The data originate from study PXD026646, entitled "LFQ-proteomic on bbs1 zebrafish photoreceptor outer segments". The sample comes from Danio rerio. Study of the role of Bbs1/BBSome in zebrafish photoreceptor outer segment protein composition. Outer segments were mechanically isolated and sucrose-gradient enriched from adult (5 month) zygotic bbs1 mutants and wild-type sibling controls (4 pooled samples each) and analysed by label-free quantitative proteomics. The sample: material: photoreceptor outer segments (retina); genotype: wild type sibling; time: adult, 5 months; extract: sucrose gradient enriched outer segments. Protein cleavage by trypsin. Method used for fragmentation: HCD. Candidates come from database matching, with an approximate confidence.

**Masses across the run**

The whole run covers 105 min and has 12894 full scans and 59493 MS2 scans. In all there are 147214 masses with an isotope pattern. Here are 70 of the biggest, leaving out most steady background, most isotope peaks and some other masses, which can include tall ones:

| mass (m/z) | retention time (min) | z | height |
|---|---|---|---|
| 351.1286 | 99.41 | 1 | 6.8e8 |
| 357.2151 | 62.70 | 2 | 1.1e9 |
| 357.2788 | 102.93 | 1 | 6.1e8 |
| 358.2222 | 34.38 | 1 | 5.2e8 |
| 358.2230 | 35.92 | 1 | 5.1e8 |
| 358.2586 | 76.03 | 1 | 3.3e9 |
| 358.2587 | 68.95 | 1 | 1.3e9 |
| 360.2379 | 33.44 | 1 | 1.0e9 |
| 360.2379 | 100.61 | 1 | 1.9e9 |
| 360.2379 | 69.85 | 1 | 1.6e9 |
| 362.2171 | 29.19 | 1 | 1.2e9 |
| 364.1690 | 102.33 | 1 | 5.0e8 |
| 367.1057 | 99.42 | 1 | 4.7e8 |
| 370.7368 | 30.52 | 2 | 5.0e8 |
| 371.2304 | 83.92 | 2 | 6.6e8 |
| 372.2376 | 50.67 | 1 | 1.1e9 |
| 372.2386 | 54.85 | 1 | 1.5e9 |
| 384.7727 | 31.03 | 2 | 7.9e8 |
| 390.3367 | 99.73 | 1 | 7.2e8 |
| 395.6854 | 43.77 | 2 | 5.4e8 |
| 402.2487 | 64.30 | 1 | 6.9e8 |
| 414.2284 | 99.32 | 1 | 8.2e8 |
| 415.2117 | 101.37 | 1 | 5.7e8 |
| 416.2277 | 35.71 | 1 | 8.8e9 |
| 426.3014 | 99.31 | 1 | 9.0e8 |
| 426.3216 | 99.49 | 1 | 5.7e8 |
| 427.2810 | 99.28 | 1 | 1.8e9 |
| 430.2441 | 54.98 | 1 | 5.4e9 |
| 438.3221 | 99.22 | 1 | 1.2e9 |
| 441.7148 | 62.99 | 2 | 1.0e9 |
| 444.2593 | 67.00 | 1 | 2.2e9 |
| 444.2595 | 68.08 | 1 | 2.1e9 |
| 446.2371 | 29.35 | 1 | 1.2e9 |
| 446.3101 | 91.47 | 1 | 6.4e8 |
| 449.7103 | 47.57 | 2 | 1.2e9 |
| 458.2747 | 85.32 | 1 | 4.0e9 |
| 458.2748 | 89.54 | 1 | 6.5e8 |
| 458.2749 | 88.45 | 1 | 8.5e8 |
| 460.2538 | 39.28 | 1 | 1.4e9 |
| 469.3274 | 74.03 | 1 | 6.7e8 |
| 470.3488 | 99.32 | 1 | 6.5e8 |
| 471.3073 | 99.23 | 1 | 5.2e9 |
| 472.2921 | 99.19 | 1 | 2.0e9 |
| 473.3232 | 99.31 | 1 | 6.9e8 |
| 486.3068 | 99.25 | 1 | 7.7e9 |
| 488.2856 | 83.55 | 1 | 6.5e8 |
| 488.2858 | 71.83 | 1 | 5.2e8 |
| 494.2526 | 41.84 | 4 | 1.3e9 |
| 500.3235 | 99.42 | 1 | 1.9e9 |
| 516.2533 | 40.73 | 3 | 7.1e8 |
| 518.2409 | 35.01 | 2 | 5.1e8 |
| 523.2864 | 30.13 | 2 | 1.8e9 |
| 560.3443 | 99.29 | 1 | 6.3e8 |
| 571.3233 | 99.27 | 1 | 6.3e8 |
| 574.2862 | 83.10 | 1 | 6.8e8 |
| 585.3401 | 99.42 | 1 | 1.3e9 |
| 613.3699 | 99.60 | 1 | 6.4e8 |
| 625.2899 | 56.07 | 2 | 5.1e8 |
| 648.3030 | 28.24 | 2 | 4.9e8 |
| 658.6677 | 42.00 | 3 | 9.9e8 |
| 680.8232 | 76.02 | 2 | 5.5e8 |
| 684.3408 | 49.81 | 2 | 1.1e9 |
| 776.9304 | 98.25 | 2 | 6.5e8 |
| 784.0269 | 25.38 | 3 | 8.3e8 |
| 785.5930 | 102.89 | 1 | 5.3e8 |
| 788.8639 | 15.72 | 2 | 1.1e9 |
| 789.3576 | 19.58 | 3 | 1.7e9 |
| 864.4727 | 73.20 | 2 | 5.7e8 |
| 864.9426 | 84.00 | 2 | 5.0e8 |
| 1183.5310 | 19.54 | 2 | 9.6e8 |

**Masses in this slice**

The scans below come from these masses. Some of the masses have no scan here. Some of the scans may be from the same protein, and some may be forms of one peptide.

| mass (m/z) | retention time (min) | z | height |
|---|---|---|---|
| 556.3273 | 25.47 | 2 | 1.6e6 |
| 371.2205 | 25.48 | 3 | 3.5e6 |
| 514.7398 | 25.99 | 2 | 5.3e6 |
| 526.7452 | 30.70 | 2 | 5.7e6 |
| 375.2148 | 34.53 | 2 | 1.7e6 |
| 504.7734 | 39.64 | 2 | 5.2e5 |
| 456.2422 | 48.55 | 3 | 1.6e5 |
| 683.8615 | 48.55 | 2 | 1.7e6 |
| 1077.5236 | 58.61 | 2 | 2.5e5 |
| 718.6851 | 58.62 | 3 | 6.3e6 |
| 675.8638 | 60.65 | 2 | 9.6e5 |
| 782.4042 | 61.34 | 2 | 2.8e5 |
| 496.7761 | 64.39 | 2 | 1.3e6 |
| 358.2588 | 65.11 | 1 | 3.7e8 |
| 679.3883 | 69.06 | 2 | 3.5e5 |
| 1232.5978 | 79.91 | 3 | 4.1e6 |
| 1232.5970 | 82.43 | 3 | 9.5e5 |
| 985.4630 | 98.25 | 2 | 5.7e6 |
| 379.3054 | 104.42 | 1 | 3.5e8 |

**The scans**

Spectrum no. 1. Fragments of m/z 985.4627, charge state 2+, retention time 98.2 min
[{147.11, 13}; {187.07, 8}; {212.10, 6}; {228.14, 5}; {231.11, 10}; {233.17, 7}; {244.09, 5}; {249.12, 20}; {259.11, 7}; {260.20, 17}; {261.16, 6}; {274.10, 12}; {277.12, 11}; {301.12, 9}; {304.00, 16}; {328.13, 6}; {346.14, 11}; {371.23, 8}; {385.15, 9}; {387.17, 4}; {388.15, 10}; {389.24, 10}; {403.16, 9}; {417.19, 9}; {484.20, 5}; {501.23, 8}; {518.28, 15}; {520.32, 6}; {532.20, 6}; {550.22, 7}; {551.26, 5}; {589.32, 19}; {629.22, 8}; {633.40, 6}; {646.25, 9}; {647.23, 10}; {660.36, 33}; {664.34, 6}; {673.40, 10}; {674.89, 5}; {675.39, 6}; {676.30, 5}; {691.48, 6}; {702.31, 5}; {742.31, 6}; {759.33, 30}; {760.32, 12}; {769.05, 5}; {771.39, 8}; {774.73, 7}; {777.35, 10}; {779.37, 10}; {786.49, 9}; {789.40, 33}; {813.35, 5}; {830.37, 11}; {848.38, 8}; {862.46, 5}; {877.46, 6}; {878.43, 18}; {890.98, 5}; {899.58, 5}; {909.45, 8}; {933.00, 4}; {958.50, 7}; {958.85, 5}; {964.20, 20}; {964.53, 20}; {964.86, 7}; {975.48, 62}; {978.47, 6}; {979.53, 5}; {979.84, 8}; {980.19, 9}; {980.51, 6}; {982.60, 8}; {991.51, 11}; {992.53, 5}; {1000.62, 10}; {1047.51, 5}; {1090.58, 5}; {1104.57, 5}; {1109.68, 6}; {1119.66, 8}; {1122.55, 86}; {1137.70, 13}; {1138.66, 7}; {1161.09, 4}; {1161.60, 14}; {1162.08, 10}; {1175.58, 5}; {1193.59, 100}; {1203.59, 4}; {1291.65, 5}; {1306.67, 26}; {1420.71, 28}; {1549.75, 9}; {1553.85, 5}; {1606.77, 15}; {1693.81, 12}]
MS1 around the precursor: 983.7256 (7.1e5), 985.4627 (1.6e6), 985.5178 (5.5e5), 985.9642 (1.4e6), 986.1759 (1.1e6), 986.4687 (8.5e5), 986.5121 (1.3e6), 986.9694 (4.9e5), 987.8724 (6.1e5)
Fragment matches: 147.11 y1; 187.07 internal GE; 228.14 internal NL; 244.09 internal EN; 249.12 a2; 259.11 b2-H2O; 260.20 y2; 274.10 internal SGE; 277.12 b2; 301.12 internal GEN; 346.14 b3-H2O; 371.23 y3-H2O; 387.17 internal WEA; 388.15 internal SGEN; 389.24 y3; 403.16 b4-H2O; 518.28 y4; 532.20 b5-H2O; 550.22 b5; 589.32 y5; 646.25 b6-H2O; 647.23 b6-NH3; 660.36 y6; 759.33 b7-H2O; 760.32 b7-NH3; 771.39 y7-H2O; 777.35 b7; 789.40 y7; 830.37 b8-H2O; 848.38 b8; 975.48 y8; 1122.55 y9; 1175.58 y10-H2O; 1193.59 y10; 1306.67 y11; 1420.71 y12; 1549.75 y13; 1606.77 y14; 1693.81 y15
Shortlist:
- EFSGENLAFWEAAEELK (confidence 99%)
From: Regulator of G-protein signaling 9a isoform X1 (rgs9a, A0AC58IZN6)

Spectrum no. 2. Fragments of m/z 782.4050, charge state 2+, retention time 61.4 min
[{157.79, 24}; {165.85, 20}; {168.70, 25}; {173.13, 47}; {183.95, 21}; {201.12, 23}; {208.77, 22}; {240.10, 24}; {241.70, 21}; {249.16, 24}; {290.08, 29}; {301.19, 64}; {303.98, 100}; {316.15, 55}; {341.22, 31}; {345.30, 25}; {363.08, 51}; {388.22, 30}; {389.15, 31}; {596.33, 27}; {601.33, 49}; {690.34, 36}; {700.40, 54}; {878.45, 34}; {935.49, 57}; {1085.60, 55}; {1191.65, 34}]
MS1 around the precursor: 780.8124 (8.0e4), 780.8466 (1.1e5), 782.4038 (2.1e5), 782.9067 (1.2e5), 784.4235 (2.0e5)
Fragment matches: 173.13 a2; 201.12 b2; 301.19 y3; 316.15 b3; 341.22 internal QLV; 388.22 y4; 601.33 y7; 700.40 y8; 1085.60 y12
Shortlist:
- SLDYGSQLVGGVSPGK (confidence 90%)
From: Succinate--CoA ligase [ADP/GDP-forming] subunit alpha, mitochondrial (suclg1, Q66I58)

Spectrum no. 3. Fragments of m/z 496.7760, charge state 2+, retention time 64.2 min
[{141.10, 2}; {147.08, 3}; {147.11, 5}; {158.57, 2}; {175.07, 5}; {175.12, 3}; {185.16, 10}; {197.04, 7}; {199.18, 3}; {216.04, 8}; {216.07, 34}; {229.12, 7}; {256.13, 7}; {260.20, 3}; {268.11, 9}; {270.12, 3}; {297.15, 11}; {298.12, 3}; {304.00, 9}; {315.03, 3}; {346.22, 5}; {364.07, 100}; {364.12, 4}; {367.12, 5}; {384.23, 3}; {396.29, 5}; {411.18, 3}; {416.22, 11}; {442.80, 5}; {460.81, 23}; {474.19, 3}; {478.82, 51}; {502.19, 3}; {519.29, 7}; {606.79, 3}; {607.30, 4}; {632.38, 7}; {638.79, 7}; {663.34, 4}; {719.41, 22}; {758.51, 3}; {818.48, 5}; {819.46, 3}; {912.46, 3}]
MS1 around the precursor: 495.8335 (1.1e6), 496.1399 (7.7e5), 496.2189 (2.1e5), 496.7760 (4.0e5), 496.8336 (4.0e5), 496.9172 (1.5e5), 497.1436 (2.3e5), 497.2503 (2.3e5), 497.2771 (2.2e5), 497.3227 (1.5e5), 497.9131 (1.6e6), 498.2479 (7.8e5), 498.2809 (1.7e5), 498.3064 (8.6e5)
Fragment matches: 147.08 a2; 147.11 y1; 175.07 b2; 256.13 b3-H2O; 260.20 y2; 519.29 y5; 632.38 y6; 719.41 y7; 818.48 y8
Shortlist:
- SSVSLGAMLK (confidence 99%)
From: Regulator of G-protein signaling 9a isoform X1 (rgs9a, A0AC58IZN6)

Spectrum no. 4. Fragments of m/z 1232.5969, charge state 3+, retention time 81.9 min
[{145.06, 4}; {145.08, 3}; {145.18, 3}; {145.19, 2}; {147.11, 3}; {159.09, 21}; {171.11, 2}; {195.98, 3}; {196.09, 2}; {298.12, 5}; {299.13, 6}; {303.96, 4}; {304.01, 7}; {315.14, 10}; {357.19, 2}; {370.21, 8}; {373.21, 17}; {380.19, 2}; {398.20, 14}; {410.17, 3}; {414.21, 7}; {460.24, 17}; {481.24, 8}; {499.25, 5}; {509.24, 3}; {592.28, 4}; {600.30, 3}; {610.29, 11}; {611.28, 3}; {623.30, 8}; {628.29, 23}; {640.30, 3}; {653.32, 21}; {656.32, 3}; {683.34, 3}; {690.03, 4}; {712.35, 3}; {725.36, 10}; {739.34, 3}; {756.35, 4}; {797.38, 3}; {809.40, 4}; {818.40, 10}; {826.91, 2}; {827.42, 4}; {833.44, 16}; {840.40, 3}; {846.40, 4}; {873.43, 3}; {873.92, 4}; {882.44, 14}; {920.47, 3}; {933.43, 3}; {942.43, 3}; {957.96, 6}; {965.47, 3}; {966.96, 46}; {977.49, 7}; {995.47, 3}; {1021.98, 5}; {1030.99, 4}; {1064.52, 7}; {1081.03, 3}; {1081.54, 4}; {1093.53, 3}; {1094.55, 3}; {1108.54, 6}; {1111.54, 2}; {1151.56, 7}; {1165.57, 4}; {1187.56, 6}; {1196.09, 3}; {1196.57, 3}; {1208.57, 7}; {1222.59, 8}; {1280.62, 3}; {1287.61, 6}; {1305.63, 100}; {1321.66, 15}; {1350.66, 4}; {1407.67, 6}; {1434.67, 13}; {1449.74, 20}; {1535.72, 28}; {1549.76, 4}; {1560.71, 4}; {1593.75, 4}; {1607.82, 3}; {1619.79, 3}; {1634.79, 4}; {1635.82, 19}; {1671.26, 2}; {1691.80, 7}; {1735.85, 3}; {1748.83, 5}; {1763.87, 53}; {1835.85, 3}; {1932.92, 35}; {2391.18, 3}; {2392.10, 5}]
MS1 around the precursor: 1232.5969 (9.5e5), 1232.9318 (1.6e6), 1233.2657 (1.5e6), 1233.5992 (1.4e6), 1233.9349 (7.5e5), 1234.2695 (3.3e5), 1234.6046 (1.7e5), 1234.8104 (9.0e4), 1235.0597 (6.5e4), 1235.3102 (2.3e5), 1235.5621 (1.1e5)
Fragment matches: no ion series assigned
Shortlist: none found

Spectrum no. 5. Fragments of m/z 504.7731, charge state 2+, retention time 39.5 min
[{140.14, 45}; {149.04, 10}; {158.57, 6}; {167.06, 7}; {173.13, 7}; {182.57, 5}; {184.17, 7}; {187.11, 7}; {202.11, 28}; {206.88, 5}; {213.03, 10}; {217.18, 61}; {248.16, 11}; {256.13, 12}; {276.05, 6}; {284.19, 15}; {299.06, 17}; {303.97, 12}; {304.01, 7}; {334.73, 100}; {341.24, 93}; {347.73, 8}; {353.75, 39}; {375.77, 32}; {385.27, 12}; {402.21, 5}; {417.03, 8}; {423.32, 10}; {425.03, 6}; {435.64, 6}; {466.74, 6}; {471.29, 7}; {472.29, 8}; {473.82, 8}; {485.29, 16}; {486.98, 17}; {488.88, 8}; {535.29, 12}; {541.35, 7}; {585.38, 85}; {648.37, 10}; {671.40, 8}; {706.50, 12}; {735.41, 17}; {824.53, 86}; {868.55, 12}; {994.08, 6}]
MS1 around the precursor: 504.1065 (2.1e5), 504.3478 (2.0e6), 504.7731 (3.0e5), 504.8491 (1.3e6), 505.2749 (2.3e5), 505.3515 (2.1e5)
Compared with scan 3, this peptide measures about 15.99 Da heavier. Moved by the same mass: scan 3's y5 to 535.29, y6 to 648.37, y7 to 735.41.
Fragment matches: 256.13 b3-H2O; 471.29 y5-CH4SO; 535.29 y5; 648.37 y6; 735.41 y7
Shortlist:
- SSVSLGAM[Oxidation]LK (confidence 90%)
From: Regulator of G-protein signaling 9a isoform X1 (rgs9a, A0AC58IZN6)

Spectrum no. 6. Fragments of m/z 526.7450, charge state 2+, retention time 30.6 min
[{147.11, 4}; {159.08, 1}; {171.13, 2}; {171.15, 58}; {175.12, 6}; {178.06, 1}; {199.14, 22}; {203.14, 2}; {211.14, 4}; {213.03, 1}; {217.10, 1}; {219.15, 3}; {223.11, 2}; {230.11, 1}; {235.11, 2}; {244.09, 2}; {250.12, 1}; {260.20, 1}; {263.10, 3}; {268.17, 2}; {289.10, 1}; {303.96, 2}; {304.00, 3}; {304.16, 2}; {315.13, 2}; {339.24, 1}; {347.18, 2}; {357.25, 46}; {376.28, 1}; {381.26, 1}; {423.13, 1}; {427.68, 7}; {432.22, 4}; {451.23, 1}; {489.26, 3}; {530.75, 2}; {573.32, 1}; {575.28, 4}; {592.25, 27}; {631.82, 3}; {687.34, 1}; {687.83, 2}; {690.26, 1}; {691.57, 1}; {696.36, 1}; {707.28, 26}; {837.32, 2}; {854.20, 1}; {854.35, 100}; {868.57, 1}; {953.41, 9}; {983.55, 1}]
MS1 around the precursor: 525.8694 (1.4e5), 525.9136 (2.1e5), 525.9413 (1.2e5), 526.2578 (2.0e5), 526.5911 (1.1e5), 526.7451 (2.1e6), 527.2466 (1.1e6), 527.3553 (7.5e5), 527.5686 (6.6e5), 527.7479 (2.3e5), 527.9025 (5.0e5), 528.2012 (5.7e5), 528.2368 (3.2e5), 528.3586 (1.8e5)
Fragment matches: 171.15 a2; 175.12 y1; 199.14 b2; 235.11 internal FD-CO; 263.10 internal FD; 289.10 internal C[Carbamidomethyl]Q; 304.16 y2; 423.13 internal FDC[Carbamidomethyl]; 427.68 y6^2; 432.22 y3; 592.25 y4; 707.28 y5; 837.32 y6-NH3; 854.35 y6; 953.41 y7
Shortlist:
- VVFDC[Carbamidomethyl]QER (confidence 99%)
From: Regulator of G-protein signaling 9a isoform X1 (rgs9a, A0AC58IZN6)

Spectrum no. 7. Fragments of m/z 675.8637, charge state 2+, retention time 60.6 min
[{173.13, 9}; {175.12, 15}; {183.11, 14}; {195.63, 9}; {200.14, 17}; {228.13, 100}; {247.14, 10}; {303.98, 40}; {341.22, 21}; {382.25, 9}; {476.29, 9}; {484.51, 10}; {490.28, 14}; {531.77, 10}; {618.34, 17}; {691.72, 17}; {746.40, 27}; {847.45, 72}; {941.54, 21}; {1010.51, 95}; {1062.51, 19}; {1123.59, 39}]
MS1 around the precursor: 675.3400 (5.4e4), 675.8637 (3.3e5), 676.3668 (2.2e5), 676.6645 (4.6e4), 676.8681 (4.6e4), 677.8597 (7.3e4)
Fragment matches: 175.12 y1; 200.14 a2; 228.13 b2; 341.22 b3; 490.28 y4; 618.34 y5; 746.40 y6; 847.45 y7; 1010.51 y8; 1123.59 y9
Shortlist:
- INIYTQQAIMR (confidence 99%)
From: Regulator of G-protein signaling 9a isoform X1 (rgs9a, A0AC58IZN6)

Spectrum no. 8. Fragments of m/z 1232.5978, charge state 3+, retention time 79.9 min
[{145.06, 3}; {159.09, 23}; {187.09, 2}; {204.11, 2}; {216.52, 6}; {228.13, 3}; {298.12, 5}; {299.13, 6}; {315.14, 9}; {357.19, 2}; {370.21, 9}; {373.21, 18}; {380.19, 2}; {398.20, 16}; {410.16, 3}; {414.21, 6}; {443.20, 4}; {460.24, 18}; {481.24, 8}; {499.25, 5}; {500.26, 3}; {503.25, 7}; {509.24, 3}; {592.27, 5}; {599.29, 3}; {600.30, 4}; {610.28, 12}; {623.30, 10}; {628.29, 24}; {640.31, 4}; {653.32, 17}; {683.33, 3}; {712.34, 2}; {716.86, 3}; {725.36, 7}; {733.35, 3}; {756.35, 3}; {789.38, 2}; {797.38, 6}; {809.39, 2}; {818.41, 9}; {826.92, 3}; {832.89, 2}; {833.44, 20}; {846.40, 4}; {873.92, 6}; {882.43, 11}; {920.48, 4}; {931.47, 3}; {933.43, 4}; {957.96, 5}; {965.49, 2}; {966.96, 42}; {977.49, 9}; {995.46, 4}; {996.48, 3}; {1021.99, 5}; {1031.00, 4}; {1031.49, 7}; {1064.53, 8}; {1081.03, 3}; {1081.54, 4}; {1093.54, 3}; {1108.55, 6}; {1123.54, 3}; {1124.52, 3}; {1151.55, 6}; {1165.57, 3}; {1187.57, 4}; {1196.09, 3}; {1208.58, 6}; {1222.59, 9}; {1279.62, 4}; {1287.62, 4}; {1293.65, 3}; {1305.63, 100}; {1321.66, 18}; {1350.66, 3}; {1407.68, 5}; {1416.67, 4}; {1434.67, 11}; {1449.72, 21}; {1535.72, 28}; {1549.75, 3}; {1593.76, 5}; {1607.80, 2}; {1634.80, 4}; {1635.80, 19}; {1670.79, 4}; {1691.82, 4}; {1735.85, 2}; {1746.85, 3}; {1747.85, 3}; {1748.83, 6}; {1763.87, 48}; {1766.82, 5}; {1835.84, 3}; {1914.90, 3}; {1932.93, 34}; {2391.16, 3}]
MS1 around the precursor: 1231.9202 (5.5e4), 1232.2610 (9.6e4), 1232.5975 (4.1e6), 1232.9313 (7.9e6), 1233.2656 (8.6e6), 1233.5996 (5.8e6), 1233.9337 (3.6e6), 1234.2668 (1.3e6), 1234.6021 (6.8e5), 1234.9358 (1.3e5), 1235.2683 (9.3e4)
Fragment matches: no ion series assigned
Shortlist: unknown

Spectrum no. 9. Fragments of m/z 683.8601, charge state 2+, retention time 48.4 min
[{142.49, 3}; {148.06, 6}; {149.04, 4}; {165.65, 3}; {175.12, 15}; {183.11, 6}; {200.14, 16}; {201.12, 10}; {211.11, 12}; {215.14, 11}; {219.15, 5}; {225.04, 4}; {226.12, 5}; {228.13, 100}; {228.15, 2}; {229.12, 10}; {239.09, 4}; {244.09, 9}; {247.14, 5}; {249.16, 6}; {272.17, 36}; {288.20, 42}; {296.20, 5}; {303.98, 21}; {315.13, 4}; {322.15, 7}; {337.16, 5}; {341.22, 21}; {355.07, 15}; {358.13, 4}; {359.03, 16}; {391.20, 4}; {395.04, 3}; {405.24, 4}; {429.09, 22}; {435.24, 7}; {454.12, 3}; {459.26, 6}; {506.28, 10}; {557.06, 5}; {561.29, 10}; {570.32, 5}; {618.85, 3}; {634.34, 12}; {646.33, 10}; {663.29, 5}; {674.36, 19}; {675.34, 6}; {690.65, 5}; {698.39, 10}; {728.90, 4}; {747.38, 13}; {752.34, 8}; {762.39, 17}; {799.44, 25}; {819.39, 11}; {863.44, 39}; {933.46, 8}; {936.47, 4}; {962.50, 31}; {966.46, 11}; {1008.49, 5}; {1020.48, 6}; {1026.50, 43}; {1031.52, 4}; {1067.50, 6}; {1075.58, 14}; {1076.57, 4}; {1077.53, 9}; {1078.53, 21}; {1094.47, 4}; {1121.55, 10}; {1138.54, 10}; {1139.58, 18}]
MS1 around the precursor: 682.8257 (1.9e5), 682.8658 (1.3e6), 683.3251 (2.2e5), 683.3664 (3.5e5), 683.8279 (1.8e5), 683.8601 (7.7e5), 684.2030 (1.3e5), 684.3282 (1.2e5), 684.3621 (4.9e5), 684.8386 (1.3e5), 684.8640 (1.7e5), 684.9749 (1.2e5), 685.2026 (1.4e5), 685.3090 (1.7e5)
Compared with scan 7, this peptide measures about 15.99 Da heavier. The peaks in common include scan 7's b2, b3 and y1. Shifted by that mass: scan 7's y4 to 506.28, y5 to 634.34, y6 to 762.39, y7 to 863.44, y8 to 1026.50.
Fragment matches: 175.12 y1; 200.14 a2; 211.11 b2-NH3; 228.13 b2; 322.15 y2; 341.22 b3; 391.20 internal NIY; 435.24 y3; 506.28 y4; 561.29 y9-H2O^2; 634.34 y5; 675.34 precursor-NH3^2; 698.39 y6-CH4SO; 762.39 y6; 799.44 y7-CH4SO; 863.44 y7; 962.50 y8-CH4SO; 1008.49 y8-H2O; 1026.50 y8; 1075.58 y9-CH4SO; 1139.58 y9
Shortlist:
- INIYTQQAIM[Oxidation]R (confidence 99%)
From: Regulator of G-protein signaling 9a isoform X1 (rgs9a, A0AC58IZN6)

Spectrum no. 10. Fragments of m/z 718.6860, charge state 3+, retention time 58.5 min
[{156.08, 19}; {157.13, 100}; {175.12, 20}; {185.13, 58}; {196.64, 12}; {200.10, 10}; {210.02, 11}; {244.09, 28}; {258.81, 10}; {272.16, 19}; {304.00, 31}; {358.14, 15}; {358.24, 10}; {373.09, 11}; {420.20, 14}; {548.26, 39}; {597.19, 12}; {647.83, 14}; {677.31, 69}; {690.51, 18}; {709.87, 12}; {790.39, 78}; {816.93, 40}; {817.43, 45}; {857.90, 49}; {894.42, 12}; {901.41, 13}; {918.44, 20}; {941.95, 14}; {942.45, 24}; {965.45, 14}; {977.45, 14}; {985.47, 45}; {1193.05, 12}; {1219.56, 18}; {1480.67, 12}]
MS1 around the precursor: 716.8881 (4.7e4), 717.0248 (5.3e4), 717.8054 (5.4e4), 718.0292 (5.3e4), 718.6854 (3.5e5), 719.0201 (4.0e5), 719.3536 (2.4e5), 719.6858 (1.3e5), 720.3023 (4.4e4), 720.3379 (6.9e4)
Fragment matches: 157.13 a2; 175.12 y1; 185.13 b2; 200.10 internal AQ; 272.16 b3; 420.20 y3; 548.26 y4; 677.31 y5; 790.39 y6; 857.90 y14^2; 901.41 y7-NH3; 918.44 y7; 941.95 y16^2; 942.45 y16^2 iso1; 985.47 y17^2; 1219.56 y10; 1480.67 y12
Shortlist:
- AISPAPHNFTEAQLEQNMR (confidence 99%)
From: Regulator of G-protein signaling 9a isoform X1 (rgs9a, A0AC58IZN6)

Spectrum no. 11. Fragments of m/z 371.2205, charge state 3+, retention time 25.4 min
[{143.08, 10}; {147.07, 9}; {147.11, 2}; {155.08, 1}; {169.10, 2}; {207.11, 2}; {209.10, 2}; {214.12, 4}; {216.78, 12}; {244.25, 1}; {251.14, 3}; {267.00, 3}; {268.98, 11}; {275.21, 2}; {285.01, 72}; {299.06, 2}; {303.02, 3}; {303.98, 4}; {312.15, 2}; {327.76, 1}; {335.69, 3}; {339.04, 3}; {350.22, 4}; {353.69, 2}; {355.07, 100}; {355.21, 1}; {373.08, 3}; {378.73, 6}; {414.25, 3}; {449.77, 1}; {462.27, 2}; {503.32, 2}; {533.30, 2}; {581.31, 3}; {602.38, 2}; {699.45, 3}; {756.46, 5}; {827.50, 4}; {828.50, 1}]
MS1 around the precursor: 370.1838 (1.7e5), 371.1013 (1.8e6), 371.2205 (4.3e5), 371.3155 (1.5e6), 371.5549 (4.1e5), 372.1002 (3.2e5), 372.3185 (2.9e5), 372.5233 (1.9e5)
Fragment matches: 143.08 b2; 147.11 y1; 214.12 b3; 275.21 y2; 350.22 y6^2; 378.73 y7^2; 414.25 y8^2; 449.77 y9^2; 503.32 y4; 602.38 y5; 699.45 y6; 756.46 y7; 827.50 y8
Shortlist:
- AAAAAGPVDIKK (confidence 99%)
From: Regulator of G-protein signaling 9a isoform X1 (rgs9a, A0AC58IZN6)

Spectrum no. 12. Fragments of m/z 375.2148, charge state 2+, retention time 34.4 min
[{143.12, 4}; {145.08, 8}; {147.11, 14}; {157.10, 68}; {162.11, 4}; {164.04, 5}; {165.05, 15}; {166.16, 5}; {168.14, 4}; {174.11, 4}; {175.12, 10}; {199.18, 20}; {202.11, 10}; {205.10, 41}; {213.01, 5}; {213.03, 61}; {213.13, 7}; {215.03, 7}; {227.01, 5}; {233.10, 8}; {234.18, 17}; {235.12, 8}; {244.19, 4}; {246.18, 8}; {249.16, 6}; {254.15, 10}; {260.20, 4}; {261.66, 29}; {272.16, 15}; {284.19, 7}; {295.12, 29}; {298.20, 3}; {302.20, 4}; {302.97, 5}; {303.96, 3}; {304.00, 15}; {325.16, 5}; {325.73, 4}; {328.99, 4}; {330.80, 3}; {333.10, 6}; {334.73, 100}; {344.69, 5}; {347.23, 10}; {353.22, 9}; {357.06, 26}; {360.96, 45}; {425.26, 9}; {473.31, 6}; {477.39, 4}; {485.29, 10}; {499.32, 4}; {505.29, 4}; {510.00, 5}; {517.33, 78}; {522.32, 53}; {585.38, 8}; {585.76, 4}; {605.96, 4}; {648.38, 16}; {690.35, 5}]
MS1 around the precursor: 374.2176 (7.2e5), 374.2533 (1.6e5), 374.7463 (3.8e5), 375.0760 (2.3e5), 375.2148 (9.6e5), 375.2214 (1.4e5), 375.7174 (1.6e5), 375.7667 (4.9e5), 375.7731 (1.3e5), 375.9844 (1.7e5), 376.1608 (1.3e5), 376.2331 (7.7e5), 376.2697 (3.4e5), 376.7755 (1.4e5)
Fragment matches: 147.11 y1; 205.10 a2; 233.10 b2; 246.18 y2; 347.23 y3; 499.32 y5-H2O; 517.33 y5; 648.38 y6
Shortlist:
- TMGLTVK (confidence 95%)
From: Regulator of G-protein signaling 9a isoform X1 (rgs9a, A0AC58IZN6)

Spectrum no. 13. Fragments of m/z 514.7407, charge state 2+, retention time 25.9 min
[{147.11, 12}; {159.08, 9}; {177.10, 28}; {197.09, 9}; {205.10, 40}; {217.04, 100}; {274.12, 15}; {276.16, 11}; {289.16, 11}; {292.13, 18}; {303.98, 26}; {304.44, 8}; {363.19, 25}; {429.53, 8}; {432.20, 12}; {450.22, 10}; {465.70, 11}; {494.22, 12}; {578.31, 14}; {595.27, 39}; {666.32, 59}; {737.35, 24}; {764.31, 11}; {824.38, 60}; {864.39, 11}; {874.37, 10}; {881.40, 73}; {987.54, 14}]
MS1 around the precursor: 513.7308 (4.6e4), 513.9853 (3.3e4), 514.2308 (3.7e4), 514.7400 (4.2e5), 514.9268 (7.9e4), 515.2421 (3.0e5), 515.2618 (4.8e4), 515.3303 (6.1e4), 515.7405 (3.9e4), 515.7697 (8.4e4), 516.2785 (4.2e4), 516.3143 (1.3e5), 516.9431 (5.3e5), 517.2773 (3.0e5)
Fragment matches: 147.11 y1; 159.08 internal SA; 177.10 a2; 205.10 b2; 274.12 b3-H2O; 292.13 b3; 363.19 y3; 432.20 y9-H2O^2; 494.22 y4; 595.27 y5; 666.32 y6; 737.35 y7; 824.38 y8; 881.40 y9
Shortlist:
- FGSAATMSEK (confidence 99%)
From: Regulator of G-protein signaling 9a isoform X1 (rgs9a, A0AC58IZN6)

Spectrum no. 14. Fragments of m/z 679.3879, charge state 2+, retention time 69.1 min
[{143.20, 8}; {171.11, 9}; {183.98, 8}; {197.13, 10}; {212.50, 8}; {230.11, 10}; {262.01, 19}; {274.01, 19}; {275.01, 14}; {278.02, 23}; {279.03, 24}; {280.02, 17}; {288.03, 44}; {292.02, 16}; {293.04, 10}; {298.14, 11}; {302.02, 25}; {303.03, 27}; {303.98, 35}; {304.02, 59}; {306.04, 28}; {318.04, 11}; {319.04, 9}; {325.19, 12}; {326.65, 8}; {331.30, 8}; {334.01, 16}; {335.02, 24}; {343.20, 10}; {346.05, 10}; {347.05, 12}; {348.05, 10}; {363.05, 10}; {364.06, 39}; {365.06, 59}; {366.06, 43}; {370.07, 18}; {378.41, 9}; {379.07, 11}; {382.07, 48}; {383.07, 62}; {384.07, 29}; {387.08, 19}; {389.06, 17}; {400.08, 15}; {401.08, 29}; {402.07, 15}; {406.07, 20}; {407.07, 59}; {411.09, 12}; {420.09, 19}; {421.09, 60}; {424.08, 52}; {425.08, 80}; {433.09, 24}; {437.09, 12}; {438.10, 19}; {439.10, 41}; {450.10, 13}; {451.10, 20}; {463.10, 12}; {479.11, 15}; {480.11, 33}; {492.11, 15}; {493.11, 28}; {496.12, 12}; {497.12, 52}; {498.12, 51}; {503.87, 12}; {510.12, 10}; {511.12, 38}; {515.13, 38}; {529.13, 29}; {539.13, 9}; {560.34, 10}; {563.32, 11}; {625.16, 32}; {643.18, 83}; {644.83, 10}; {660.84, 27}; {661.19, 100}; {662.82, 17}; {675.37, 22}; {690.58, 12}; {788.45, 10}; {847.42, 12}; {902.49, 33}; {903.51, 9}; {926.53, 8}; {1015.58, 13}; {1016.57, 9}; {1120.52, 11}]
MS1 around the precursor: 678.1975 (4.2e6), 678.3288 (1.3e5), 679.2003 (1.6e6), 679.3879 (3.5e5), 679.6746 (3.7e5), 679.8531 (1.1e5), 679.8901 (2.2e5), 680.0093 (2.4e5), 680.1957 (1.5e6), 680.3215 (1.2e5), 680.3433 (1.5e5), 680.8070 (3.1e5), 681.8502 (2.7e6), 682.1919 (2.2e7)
Fragment matches: 197.13 b2-H2O; 325.19 b3-H2O; 343.20 b3; 560.34 y5; 563.32 y10-H2O^2; 675.37 y6; 788.45 y7; 902.49 y8; 1015.58 y9
Shortlist:
- LTQLNIDVSNIK (confidence 90%)
From: Glycerol kinase isoform X1 (zgc:172295, A0AC58J5W5)

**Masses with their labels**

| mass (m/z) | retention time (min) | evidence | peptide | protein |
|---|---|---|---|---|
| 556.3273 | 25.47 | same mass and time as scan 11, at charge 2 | AAAAAGPVDIKK | rgs9a |
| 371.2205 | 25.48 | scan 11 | AAAAAGPVDIKK | rgs9a |
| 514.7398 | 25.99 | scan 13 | FGSAATMSEK | rgs9a |
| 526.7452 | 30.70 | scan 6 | VVFDC[Carbamidomethyl]QER | rgs9a |
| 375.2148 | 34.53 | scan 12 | TMGLTVK | rgs9a |
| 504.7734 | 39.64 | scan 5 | SSVSLGAM[Oxidation]LK | rgs9a |
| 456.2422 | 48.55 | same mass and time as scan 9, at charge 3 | INIYTQQAIM[Oxidation]R | rgs9a |
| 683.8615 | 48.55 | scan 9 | INIYTQQAIM[Oxidation]R | rgs9a |
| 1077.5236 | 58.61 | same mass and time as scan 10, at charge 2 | AISPAPHNFTEAQLEQNMR | rgs9a |
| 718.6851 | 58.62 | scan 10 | AISPAPHNFTEAQLEQNMR | rgs9a |
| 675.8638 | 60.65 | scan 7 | INIYTQQAIMR | rgs9a |
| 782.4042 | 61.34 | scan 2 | SLDYGSQLVGGVSPGK | suclg1 |
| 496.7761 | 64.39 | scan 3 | SSVSLGAMLK | rgs9a |
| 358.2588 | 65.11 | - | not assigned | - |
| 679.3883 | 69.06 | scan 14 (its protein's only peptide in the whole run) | LTQLNIDVSNIK | Glycerol kinase isoform X1 (A0AC58J5W5) (rests on one peptide) |
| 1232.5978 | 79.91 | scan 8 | not assigned | - |
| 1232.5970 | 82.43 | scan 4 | not assigned | - |
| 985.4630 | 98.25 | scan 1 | EFSGENLAFWEAAEELK | rgs9a |
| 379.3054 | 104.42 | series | likely an ethoxylated polymer, in a series 44.026 Da apart in neutral mass | - |

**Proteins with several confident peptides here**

- Scans 1, 3, 5, 6, 7, 9, 10, 11, 12 and 13: 8 peptides of Regulator of G-protein signaling 9a isoform X1 (rgs9a, A0AC58IZN6). These scans cover residues 181-188, 228-238, 243-252, 323-349, 372-378, 420-438 and 460-471 of its 480 residues.